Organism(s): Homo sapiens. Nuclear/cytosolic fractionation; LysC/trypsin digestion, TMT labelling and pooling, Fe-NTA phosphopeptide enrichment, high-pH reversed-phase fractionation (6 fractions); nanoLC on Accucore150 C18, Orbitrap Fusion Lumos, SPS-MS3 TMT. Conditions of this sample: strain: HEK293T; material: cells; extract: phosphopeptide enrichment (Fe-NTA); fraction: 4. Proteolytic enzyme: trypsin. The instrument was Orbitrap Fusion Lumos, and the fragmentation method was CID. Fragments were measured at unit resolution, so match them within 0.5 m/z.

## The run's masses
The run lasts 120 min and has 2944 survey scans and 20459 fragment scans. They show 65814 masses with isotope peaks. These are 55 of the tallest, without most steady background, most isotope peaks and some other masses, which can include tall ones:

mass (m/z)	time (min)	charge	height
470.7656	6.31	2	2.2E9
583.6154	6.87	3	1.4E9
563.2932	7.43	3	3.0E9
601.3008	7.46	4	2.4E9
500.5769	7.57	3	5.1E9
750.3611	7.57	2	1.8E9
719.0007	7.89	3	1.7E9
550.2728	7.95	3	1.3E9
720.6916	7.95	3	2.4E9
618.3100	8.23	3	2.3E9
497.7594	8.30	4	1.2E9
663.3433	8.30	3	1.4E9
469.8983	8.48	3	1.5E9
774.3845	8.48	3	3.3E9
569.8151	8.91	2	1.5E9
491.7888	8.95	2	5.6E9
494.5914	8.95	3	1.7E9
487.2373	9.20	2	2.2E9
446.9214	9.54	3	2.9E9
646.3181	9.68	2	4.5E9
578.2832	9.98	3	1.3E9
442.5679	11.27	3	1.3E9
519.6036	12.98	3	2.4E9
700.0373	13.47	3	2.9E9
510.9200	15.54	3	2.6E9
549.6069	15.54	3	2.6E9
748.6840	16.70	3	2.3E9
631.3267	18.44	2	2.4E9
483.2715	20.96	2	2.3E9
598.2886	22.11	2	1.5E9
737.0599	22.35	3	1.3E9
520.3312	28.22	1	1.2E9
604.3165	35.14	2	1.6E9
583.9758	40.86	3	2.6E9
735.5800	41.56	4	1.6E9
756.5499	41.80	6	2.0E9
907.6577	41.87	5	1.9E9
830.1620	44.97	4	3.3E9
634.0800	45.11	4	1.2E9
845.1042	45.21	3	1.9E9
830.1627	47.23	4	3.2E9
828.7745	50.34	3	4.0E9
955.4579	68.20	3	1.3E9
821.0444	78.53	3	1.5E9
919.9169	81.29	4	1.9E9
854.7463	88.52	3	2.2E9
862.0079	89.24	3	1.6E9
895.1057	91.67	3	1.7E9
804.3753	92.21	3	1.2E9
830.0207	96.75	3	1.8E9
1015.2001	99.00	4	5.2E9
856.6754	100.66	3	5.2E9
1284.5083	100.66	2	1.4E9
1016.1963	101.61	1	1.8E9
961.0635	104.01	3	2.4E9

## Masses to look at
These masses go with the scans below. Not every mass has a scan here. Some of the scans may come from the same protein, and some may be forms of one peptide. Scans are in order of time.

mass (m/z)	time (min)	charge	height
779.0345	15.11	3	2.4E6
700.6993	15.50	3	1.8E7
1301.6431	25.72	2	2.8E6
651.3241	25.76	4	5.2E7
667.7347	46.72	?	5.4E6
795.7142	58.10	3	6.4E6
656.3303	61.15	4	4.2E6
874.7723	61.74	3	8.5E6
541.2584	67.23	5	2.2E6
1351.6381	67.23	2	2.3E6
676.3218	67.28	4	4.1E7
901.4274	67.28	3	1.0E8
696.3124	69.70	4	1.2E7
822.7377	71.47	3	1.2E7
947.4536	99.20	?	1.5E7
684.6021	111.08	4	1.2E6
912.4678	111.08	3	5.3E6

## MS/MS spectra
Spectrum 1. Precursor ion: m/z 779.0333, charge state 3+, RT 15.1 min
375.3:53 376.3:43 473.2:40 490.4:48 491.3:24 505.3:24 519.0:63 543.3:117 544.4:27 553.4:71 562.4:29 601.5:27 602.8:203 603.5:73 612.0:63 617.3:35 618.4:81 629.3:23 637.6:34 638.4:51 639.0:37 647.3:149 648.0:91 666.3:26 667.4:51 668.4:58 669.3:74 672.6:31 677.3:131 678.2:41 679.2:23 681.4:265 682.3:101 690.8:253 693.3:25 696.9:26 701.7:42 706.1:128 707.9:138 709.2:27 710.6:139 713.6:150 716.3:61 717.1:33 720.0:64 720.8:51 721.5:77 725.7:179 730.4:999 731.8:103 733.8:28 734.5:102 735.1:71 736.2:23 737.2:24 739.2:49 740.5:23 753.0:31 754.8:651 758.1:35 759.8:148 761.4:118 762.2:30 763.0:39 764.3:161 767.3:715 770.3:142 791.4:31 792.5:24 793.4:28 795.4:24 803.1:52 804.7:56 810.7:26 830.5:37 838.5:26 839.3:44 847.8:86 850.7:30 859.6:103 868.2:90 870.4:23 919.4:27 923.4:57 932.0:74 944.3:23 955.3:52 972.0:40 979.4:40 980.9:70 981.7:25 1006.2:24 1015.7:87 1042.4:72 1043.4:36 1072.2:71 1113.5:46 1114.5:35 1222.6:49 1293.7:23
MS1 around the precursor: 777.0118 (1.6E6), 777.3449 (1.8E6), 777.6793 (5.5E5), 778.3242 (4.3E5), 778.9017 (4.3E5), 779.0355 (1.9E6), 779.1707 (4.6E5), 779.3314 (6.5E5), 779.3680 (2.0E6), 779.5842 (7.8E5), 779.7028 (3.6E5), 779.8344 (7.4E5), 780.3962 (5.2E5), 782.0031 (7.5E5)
Candidate: [+229.1629]-SSSSVSSQGSVASSTGS[+79.9663]PASIR (confidence 0.98)
Fragment matches: 543.3 = y5; 767.3 = y7 +GS[+79.9663]; 868.2 = y8 +T; 955.3 = y9 +S; 1042.4 = y10 +S; 1113.5 = y11 +A; 677.3 = b5; 764.3 = b6 +S; 979.4 = b8 +SQ; 1222.6 = b11 +GSV; 1293.7 = b12 +A; 647.3 = b12(2+); 690.8 = b13(2+) +S; 734.5 = b14(2+) +S; 669.3 = y7-98; 770.3 = y8-98; 602.8 = b11-18(2+); 847.8 = b17-98(2+); 544.4 = y5 M+1; 678.2 = b5 M+1; 1043.4 = y10 M+1

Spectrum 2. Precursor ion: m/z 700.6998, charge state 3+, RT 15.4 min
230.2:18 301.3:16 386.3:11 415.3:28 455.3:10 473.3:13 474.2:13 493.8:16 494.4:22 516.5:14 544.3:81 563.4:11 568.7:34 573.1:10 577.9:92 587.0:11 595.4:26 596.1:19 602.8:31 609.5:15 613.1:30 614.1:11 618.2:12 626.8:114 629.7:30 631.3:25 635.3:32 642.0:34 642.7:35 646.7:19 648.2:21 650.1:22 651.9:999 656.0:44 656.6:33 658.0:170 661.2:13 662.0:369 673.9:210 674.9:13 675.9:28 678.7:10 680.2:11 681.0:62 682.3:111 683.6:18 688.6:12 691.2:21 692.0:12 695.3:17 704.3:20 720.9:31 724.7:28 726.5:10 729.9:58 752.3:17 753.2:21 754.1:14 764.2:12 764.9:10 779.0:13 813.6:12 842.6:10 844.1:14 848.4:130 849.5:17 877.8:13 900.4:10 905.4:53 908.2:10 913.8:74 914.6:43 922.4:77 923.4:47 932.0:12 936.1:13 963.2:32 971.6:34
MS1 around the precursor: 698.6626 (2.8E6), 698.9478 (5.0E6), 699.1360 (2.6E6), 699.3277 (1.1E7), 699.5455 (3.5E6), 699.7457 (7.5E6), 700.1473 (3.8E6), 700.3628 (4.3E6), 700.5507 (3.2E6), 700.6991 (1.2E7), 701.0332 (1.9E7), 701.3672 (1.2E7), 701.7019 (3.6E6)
Candidate: [+229.1629]-ANESS[+79.9663]PK[+229.1629]PVGPPPER (confidence 0.85) or [+229.1629]-ANES[+79.9663]SPK[+229.1629]PVGPPPER (confidence 0.10)
The peaks do not settle the modification site.
Fragment matches (first sequence): 595.4 = y5; 848.4 = y8 +PVG; 651.9 = y10(2+) +PK[+229.1629]; 415.3 = b2 +[+229.1629]-AN; 544.3 = b3 +E; 631.3 = b4 +S; 635.3 = y6-17; 729.9 = y12-98(2+); 577.9 = b7-98(2+); 675.9 = b9-98(2+); 626.8 = b7(2+) or b8-98(2+); 849.5 = y8 M+1

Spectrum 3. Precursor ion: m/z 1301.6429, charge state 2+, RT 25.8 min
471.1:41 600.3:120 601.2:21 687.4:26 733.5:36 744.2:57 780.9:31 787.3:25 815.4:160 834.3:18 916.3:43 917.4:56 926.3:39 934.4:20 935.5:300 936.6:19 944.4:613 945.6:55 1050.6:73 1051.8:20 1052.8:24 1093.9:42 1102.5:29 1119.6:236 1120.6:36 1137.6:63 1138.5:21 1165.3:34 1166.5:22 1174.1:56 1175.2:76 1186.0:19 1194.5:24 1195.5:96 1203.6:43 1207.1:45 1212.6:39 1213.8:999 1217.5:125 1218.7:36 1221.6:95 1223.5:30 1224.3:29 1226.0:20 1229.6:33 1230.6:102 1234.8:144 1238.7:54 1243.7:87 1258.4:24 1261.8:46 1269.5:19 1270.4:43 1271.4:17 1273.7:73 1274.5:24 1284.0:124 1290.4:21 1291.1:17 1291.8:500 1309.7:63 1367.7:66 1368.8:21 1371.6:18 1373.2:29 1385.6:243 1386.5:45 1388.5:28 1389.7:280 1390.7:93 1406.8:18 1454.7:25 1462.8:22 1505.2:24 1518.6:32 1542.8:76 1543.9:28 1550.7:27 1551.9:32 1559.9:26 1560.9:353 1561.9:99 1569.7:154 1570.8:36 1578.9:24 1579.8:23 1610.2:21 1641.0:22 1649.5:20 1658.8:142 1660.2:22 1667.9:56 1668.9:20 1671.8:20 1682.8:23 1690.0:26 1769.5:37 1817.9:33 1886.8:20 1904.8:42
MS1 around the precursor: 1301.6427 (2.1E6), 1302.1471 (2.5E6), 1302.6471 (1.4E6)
Candidate: [+229.1629]-AGLESGAEPGDGDS[+79.9663]DTTK[+229.1629]K[+229.1629] (confidence 0.99)
Fragment matches: 733.5 = y2 +K[+229.1629]K[+229.1629]; 935.5 = y4 +TT; 1050.6 = y5 +D; 1217.5 = y6 +S[+79.9663]; 1389.7 = y8 +GD; 1658.8 = y11 +PGD; 471.1 = b3 +[+229.1629]-AGL; 600.3 = b4 +E; 687.4 = b5 +S; 815.4 = b7 +GA; 944.4 = b8 +E; 1385.6 = b13; 1119.6 = y6-98; 1234.8 = y7-98; 1371.6 = y8-18; 1406.8 = y9-98; 1560.9 = y11-98; 1817.9 = y14-98; 1904.8 = y15-98; 1102.5 = y18-98(2+); 1195.5 = b11-18; 1454.7 = b14-98; 1569.7 = b15-98; 1649.5 = b15-18; 601.2 = b4 M+1; 936.6 = y4 M+1; 1120.6 = y6-98 M+1; 1218.7 = y6 M+1; 1386.5 = b13 M+1; 1390.7 = y8 M+1; 1561.9 = y11-98 M+1; 1570.8 = b15-98 M+1

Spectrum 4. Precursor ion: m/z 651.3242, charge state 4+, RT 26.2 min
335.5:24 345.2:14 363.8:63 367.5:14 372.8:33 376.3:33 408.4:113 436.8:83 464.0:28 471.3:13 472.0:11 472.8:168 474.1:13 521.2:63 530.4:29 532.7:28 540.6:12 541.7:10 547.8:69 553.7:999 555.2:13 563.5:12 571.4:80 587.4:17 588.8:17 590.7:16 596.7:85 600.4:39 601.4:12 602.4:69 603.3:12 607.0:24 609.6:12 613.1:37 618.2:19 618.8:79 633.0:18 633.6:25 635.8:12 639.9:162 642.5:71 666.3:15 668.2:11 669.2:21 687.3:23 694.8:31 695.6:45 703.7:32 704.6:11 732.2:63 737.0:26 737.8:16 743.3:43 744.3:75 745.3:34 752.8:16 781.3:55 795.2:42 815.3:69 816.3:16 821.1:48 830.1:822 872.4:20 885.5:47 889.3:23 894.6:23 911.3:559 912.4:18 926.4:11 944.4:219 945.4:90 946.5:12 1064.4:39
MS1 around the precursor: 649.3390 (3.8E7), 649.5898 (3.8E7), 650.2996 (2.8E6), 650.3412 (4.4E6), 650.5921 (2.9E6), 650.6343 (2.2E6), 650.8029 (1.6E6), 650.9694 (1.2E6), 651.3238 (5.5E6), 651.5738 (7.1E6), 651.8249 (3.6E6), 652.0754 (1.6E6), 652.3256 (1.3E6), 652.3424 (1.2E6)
Candidate: [+229.1629]-AGLESGAEPGDGDS[+79.9663]DTTK[+229.1629]K[+229.1629] (confidence 0.45) or [+229.1629]-AGLESGAEPGDGDSDT[+79.9663]TK[+229.1629]K[+229.1629] (confidence 0.30) or [+229.1629]-AGLESGAEPGDGDSDTT[+79.9663]K[+229.1629]K[+229.1629] (confidence 0.25)
The peaks do not settle the modification site.
Fragment matches (first sequence): 376.3 = y1 +K[+229.1629]; 830.1 = y11(2+); 553.7 = y11(3+); 894.6 = y12(2+) +E; 596.7 = y12(3+); 600.4 = b4; 687.3 = b5 +S; 744.3 = b6 +G; 815.3 = b7 +A; 408.4 = b7(2+); 944.4 = b8 +E; 472.8 = b8(2+); 601.4 = b4 M+1; 745.3 = b6 M+1; 816.3 = b7 M+1; 945.4 = b8 M+1

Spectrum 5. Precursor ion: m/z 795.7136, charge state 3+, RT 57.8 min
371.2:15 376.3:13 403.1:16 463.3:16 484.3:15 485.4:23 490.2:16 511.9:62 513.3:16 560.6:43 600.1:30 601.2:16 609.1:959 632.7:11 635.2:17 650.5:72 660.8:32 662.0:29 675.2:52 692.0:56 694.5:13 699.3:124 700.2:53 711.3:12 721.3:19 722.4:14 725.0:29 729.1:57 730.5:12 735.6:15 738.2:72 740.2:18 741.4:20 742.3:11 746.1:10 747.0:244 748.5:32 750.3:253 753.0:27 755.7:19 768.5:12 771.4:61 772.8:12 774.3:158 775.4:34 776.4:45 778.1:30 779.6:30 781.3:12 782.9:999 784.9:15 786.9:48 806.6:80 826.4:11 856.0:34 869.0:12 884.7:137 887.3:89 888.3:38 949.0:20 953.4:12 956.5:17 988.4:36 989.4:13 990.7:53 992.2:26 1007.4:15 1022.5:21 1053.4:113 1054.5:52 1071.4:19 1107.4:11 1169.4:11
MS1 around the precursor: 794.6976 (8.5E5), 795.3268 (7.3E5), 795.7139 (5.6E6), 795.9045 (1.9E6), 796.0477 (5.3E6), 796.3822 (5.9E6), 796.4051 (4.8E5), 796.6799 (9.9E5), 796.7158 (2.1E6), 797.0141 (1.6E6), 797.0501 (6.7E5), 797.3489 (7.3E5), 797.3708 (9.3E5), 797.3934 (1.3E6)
Candidate: [+42.0106]-SSDASQGVITT[+79.9663]PPPPSMPHK[+229.1629] (confidence 0.99)
Fragment matches: 741.4 = y4; 1022.5 = y7 +PPS; 511.9 = y7(2+); 609.1 = y9(2+) +PP; 699.3 = y10(2+) +T[+79.9663]; 750.3 = y11(2+) +T; 806.6 = y12(2+) +I; 856.0 = y13(2+) +V; 884.7 = y14(2+) +G; 992.2 = y16(2+) +SQ; 675.2 = b7; 774.3 = b8 +V; 887.3 = b9 +I; 988.4 = b10 +T; 650.5 = y10-98(2+); 742.3 = y4 M+1; 775.4 = b8 M+1; 888.3 = b9 M+1; 989.4 = b10 M+1

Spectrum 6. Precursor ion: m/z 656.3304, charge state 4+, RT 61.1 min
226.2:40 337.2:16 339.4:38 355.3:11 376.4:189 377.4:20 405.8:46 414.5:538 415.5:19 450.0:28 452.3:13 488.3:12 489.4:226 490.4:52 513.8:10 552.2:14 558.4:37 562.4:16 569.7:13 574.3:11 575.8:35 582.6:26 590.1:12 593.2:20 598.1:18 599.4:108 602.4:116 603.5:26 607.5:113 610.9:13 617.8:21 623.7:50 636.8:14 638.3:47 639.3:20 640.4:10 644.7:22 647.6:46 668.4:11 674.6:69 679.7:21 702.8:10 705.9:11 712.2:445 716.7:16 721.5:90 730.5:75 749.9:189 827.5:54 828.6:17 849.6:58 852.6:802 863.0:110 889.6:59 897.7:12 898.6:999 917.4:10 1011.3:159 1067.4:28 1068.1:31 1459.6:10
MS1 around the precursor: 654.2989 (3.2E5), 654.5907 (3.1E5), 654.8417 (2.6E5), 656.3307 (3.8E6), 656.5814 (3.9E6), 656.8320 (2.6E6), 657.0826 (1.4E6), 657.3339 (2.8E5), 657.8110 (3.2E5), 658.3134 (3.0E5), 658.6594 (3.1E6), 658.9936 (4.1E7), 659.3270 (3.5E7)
Candidate: [+229.1629]-RESESESDET[+79.9663]PPAAPQLIK[+229.1629] (confidence 0.65) or [+229.1629]-RESESES[+79.9663]DETPPAAPQLIK[+229.1629] (confidence 0.20) or [+229.1629]-RES[+79.9663]ESESDETPPAAPQLIK[+229.1629] (confidence 0.05)
The peaks do not settle the modification site.
Fragment matches (first sequence): 376.4 = y1 +K[+229.1629]; 489.4 = y2 +I; 730.5 = y4 +QL; 414.5 = y5(2+) +P; 898.6 = y6 +A; 450.0 = y6(2+); 582.6 = y9(2+) +PPA; 1459.6 = b10; 863.0 = b13(2+) +PPA; 721.5 = b10-18(2+); 849.6 = b14-98(2+); 889.6 = b14-18(2+); 602.4 = b3 or y3; 1011.3 = y16(2+) or b16(2+); 377.4 = y1 M+1; 490.4 = y2 M+1

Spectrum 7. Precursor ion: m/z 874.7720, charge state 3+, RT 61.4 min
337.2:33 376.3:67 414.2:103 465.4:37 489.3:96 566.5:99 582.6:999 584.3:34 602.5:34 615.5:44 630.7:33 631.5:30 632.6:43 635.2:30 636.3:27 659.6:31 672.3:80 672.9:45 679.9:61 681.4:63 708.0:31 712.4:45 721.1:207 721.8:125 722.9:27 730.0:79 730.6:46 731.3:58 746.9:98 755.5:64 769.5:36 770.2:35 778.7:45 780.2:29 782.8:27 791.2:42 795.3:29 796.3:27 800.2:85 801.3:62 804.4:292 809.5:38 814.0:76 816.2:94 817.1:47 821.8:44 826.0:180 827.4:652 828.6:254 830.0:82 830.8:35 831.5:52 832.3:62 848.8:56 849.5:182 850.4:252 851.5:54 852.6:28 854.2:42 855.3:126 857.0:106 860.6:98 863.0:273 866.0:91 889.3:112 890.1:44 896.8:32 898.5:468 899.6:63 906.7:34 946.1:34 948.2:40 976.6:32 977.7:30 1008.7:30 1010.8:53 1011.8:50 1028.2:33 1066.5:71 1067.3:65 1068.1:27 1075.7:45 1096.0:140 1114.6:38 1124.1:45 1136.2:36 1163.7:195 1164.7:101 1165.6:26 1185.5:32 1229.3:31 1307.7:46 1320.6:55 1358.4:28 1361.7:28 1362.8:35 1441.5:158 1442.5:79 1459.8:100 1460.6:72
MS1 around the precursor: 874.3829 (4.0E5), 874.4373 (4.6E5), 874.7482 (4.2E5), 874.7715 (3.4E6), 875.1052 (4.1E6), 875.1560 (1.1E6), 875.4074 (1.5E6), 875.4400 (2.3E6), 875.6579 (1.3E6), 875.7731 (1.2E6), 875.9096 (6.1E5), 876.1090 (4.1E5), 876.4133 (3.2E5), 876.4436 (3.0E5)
Candidate: [+229.1629]-RESESES[+79.9663]DETPPAAPQLIK[+229.1629] (confidence 0.70) or [+229.1629]-RES[+79.9663]ESESDETPPAAPQLIK[+229.1629] (confidence 0.15) or [+229.1629]-RESES[+79.9663]ESDETPPAAPQLIK[+229.1629] (confidence 0.10)
The peaks do not settle the modification site.
Fragment matches (first sequence): 376.3 = y1 +K[+229.1629]; 489.3 = y2 +I; 414.2 = y5(2+) +PQL; 1163.7 = y9; 582.6 = y9(2+); 731.3 = b4; 1229.3 = b8; 1358.4 = b9 +E; 679.9 = b9(2+); 1459.8 = b10 +T; 863.0 = b13(2+) +PPA; 1124.1 = b18(2+); 566.5 = b8-98(2+); 630.7 = b9-98(2+); 1361.7 = b10-98; 1441.5 = b10-18; 681.4 = b10-98(2+); 730.0 = b11-98(2+); 814.0 = b13-98(2+); 849.5 = b14-98(2+); 889.3 = b14-18(2+); 827.4 = y5 or b12(2+); 898.5 = y6 or b14(2+); 1164.7 = y9 M+1; 1442.5 = b10-18 M+1; 1460.6 = b10 M+1

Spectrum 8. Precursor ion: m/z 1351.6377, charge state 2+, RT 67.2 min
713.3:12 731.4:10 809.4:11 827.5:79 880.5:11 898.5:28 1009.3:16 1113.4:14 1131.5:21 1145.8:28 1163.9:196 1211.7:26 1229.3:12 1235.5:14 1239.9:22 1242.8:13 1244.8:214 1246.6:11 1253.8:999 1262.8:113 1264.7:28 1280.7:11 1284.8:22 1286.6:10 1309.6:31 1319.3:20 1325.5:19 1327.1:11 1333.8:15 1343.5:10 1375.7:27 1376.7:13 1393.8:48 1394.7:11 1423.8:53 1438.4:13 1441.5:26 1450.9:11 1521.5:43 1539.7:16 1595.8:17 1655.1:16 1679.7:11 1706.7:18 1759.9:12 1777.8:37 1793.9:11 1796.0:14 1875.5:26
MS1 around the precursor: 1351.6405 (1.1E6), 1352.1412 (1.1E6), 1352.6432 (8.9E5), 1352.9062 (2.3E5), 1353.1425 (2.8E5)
Candidate: [+229.1629]-RES[+79.9663]ES[+79.9663]ESDETPPAAPQLIK[+229.1629] (confidence 0.85)
Fragment matches: 827.5 = y5; 898.5 = y6 +A; 1264.7 = y10; 1393.8 = y11 +E; 1309.6 = b8; 1875.5 = b14; 1145.8 = y9-18; 1375.7 = y11-18; 1793.9 = y15-98; 713.3 = b4-98; 1009.3 = b6-98; 1211.7 = b8-98; 1441.5 = b10-98; 1521.5 = b10-18; 1706.7 = b13-98; 1777.8 = b14-98; 1163.9 = y9 or b18(2+); 1394.7 = y11 M+1

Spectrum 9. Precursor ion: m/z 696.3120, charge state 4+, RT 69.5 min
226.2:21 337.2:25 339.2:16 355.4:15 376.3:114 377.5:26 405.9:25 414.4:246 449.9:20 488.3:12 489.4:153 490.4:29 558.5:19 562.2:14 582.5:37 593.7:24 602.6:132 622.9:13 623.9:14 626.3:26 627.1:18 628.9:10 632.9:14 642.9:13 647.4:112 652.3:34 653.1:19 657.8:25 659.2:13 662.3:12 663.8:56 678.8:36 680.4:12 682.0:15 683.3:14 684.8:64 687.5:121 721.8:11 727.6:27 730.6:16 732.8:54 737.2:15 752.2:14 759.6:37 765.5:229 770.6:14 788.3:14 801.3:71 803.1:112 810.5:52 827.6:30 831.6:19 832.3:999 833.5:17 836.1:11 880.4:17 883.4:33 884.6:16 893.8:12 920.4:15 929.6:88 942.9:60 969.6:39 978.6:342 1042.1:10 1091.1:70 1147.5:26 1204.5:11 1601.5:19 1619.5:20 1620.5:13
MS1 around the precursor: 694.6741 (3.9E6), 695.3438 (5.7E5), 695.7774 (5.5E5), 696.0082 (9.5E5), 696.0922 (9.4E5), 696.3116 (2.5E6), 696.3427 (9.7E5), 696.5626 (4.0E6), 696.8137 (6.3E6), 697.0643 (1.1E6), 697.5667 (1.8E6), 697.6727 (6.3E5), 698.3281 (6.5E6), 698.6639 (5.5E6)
Candidate: [+229.1629]-RES[+79.9663]ES[+79.9663]ES[+79.9663]DETPPAAPQLIK[+229.1629] (confidence 0.65) or [+229.1629]-RES[+79.9663]ES[+79.9663]ESDET[+79.9663]PPAAPQLIK[+229.1629] (confidence 0.20)
The peaks do not settle the modification site.
Fragment matches (first sequence): 376.3 = y1 +K[+229.1629]; 489.4 = y2 +I; 602.6 = y3 +L; 827.6 = y5 +PQ; 414.4 = y5(2+); 969.6 = y7 +AA; 582.5 = y9(2+) +PP; 1619.5 = b10; 942.9 = b13(2+) +PPA; 978.6 = b14(2+) +A; 1091.1 = b16(2+) +PQ; 1147.5 = b17(2+) +L; 880.4 = b5-98; 801.3 = b10-18(2+); 929.6 = b14-98(2+); 377.5 = y1 M+1; 490.4 = y2 M+1; 1620.5 = b10 M+1

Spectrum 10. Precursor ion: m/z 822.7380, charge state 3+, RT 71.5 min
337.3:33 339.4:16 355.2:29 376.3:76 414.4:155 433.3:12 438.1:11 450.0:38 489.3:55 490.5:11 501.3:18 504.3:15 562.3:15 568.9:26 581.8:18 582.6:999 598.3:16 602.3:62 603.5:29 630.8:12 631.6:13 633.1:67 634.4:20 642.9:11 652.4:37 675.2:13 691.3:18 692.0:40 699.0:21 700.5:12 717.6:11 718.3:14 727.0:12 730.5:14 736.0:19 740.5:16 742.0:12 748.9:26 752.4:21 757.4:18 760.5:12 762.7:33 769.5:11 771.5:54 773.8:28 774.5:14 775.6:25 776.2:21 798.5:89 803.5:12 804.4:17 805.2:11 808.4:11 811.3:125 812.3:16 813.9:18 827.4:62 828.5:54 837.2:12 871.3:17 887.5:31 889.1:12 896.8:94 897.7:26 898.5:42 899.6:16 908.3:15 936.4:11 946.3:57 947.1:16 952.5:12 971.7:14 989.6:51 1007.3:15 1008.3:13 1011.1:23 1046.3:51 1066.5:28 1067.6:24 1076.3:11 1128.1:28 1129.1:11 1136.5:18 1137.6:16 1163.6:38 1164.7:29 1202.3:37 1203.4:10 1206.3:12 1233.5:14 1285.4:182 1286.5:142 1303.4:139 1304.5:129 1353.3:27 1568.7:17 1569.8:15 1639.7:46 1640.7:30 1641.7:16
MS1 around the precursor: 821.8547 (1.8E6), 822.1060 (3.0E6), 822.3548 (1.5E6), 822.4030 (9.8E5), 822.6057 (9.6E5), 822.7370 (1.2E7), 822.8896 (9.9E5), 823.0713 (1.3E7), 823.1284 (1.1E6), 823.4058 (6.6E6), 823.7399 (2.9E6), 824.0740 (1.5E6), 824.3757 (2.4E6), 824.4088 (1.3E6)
Compared with scan 8, this peptide measures about 236.07 Da lighter. The peaks in common include scan 8's y5 and y6. Shifted by that mass: that scan's b14 to 1639.7 (b13 here).
Candidate: [+229.1629]-ESES[+79.9663]ESDETPPAAPQLIK[+229.1629] (confidence 0.50) or [+229.1629]-ES[+79.9663]ESESDETPPAAPQLIK[+229.1629] (confidence 0.35) or [+229.1629]-ESESES[+79.9663]DETPPAAPQLIK[+229.1629] (confidence 0.10)
The peaks do not settle the modification site.
Fragment matches (first sequence): 376.3 = y1 +K[+229.1629]; 489.3 = y2 +I; 827.4 = y5 +PQL; 414.4 = y5(2+); 898.5 = y6 +A; 450.0 = y6(2+); 1066.5 = y8 +PA; 1163.6 = y9 +P; 582.6 = y9(2+); 633.1 = y10(2+) +T; 798.5 = y13(2+) +SDE; 946.3 = y15(2+) +S[+79.9663]E; 1011.1 = y16(2+) +E; 1202.3 = b8; 1303.4 = b9 +T; 652.4 = b9(2+); 1639.7 = b13; 989.6 = b16(2+) +PQL; 1285.4 = b9-18; 771.5 = b13-98(2+); 811.3 = b13-18(2+); 490.5 = y2 M+1; 899.6 = y6 M+1; 1067.6 = y8 M+1; 1164.7 = y9 M+1; 1203.4 = b8 M+1; 1286.5 = b9-18 M+1; 1304.5 = b9 M+1; 1640.7 = b13 M+1

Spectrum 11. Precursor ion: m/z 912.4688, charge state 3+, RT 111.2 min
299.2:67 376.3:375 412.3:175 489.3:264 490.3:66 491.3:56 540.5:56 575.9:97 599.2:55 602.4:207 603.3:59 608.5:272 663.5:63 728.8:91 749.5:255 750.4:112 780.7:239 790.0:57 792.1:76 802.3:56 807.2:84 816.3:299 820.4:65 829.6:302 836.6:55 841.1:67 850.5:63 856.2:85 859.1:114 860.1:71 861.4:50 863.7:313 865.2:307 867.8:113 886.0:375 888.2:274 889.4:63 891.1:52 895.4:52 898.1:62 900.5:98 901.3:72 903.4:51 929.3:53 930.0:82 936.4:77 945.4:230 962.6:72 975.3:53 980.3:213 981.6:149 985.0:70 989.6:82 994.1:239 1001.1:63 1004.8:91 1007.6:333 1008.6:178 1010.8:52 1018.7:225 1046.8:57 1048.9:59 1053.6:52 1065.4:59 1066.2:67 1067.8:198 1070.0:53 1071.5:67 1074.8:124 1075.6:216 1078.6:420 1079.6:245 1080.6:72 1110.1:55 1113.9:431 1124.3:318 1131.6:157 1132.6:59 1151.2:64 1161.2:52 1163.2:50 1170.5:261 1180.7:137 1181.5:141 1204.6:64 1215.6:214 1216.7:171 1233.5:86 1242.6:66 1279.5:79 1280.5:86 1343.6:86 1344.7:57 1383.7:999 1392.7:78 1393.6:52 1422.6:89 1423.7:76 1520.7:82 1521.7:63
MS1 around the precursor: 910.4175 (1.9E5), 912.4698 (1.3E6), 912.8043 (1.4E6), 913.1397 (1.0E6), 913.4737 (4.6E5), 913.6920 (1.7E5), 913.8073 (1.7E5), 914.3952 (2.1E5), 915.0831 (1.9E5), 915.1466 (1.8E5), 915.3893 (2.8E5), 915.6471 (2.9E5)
Candidate: [+229.1629]-S[+79.9663]LPEEDVAEIQHAEEFLIK[+229.1629] (confidence 0.99)
Fragment matches: 376.3 = y1 +K[+229.1629]; 489.3 = y2 +I; 602.4 = y3 +L; 749.5 = y4 +F; 1007.6 = y6 +EE; 1078.6 = y7 +A; 1215.6 = y8 +H; 608.5 = y8(2+); 1343.6 = y9 +Q; 728.8 = y10(2+) +I; 1113.9 = y17(2+); 1170.5 = y18(2+) +L; 980.3 = b6; 575.9 = b8(2+) +VA; 1279.5 = b9 +E; 1392.7 = b10 +I; 1520.7 = b11 +Q; 994.1 = b15(2+); 1067.8 = b16(2+) +F; 1124.3 = b17(2+) +L; 1180.7 = b18(2+) +I; 989.6 = y6-18; 412.3 = b2-98; 981.6 = b7-98; 1181.5 = b9-98; 1422.6 = b11-98; 816.3 = b13-98(2+); 945.4 = b15-98(2+); 1018.7 = b16-98(2+); 1131.6 = b18-98(2+); 780.7 = b12-98(2+) or y18(3+); 865.2 = b13(2+) or b5; 490.3 = y2 M+1; 603.3 = y3 M+1; 750.4 = y4 M+1; 1008.6 = y6 M+1; 1216.7 = y8 M+1; 1344.7 = y9 M+1; 1393.6 = b10 M+1; 1423.7 = b11-98 M+1; 1521.7 = b11 M+1

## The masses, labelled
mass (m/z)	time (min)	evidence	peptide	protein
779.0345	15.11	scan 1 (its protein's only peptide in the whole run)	[+229.1629]-SSSSVSSQGSVASSTGS[+79.9663]PASIR	FAM83D (rests on one peptide)
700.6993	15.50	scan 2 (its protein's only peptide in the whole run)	[+229.1629]-ANESS[+79.9663]PK[+229.1629]PVGPPPER (site uncertain)	AIF1L (rests on one peptide)
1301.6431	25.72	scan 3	[+229.1629]-AGLESGAEPGDGDS[+79.9663]DTTK[+229.1629]K[+229.1629]	DKC1
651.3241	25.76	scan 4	[+229.1629]-AGLESGAEPGDGDS[+79.9663]DTTK[+229.1629]K[+229.1629] (site uncertain)	DKC1
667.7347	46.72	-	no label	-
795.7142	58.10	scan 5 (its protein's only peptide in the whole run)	[+42.0106]-SSDASQGVITT[+79.9663]PPPPSMPHK[+229.1629]	ADD3 (rests on one peptide)
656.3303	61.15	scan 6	[+229.1629]-RESESESDET[+79.9663]PPAAPQLIK[+229.1629] (site uncertain)	DKC1
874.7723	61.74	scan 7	[+229.1629]-RESESES[+79.9663]DETPPAAPQLIK[+229.1629] (site uncertain)	DKC1
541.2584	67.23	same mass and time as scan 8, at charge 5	[+229.1629]-RES[+79.9663]ES[+79.9663]ESDETPPAAPQLIK[+229.1629]	DKC1
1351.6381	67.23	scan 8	[+229.1629]-RES[+79.9663]ES[+79.9663]ESDETPPAAPQLIK[+229.1629]	DKC1
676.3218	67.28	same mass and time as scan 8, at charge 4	[+229.1629]-RES[+79.9663]ES[+79.9663]ESDETPPAAPQLIK[+229.1629]	DKC1
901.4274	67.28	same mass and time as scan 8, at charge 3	[+229.1629]-RES[+79.9663]ES[+79.9663]ESDETPPAAPQLIK[+229.1629]	DKC1
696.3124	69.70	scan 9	[+229.1629]-RES[+79.9663]ES[+79.9663]ES[+79.9663]DETPPAAPQLIK[+229.1629] (site uncertain)	DKC1
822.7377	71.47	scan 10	[+229.1629]-ESES[+79.9663]ESDETPPAAPQLIK[+229.1629] (site uncertain)	DKC1
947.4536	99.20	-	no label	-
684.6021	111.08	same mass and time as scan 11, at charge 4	[+229.1629]-S[+79.9663]LPEEDVAEIQHAEEFLIK[+229.1629]	DKC1
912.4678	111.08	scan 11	[+229.1629]-S[+79.9663]LPEEDVAEIQHAEEFLIK[+229.1629]	DKC1

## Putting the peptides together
- Scans 3, 4, 6, 7, 8, 9, 10 and 11: 4 peptides of H/ACA ribonucleoprotein complex subunit DKC1 (DKC1, O60832). These scans cover residues 21-39, 449-467 and 481-499 of its 514 residues.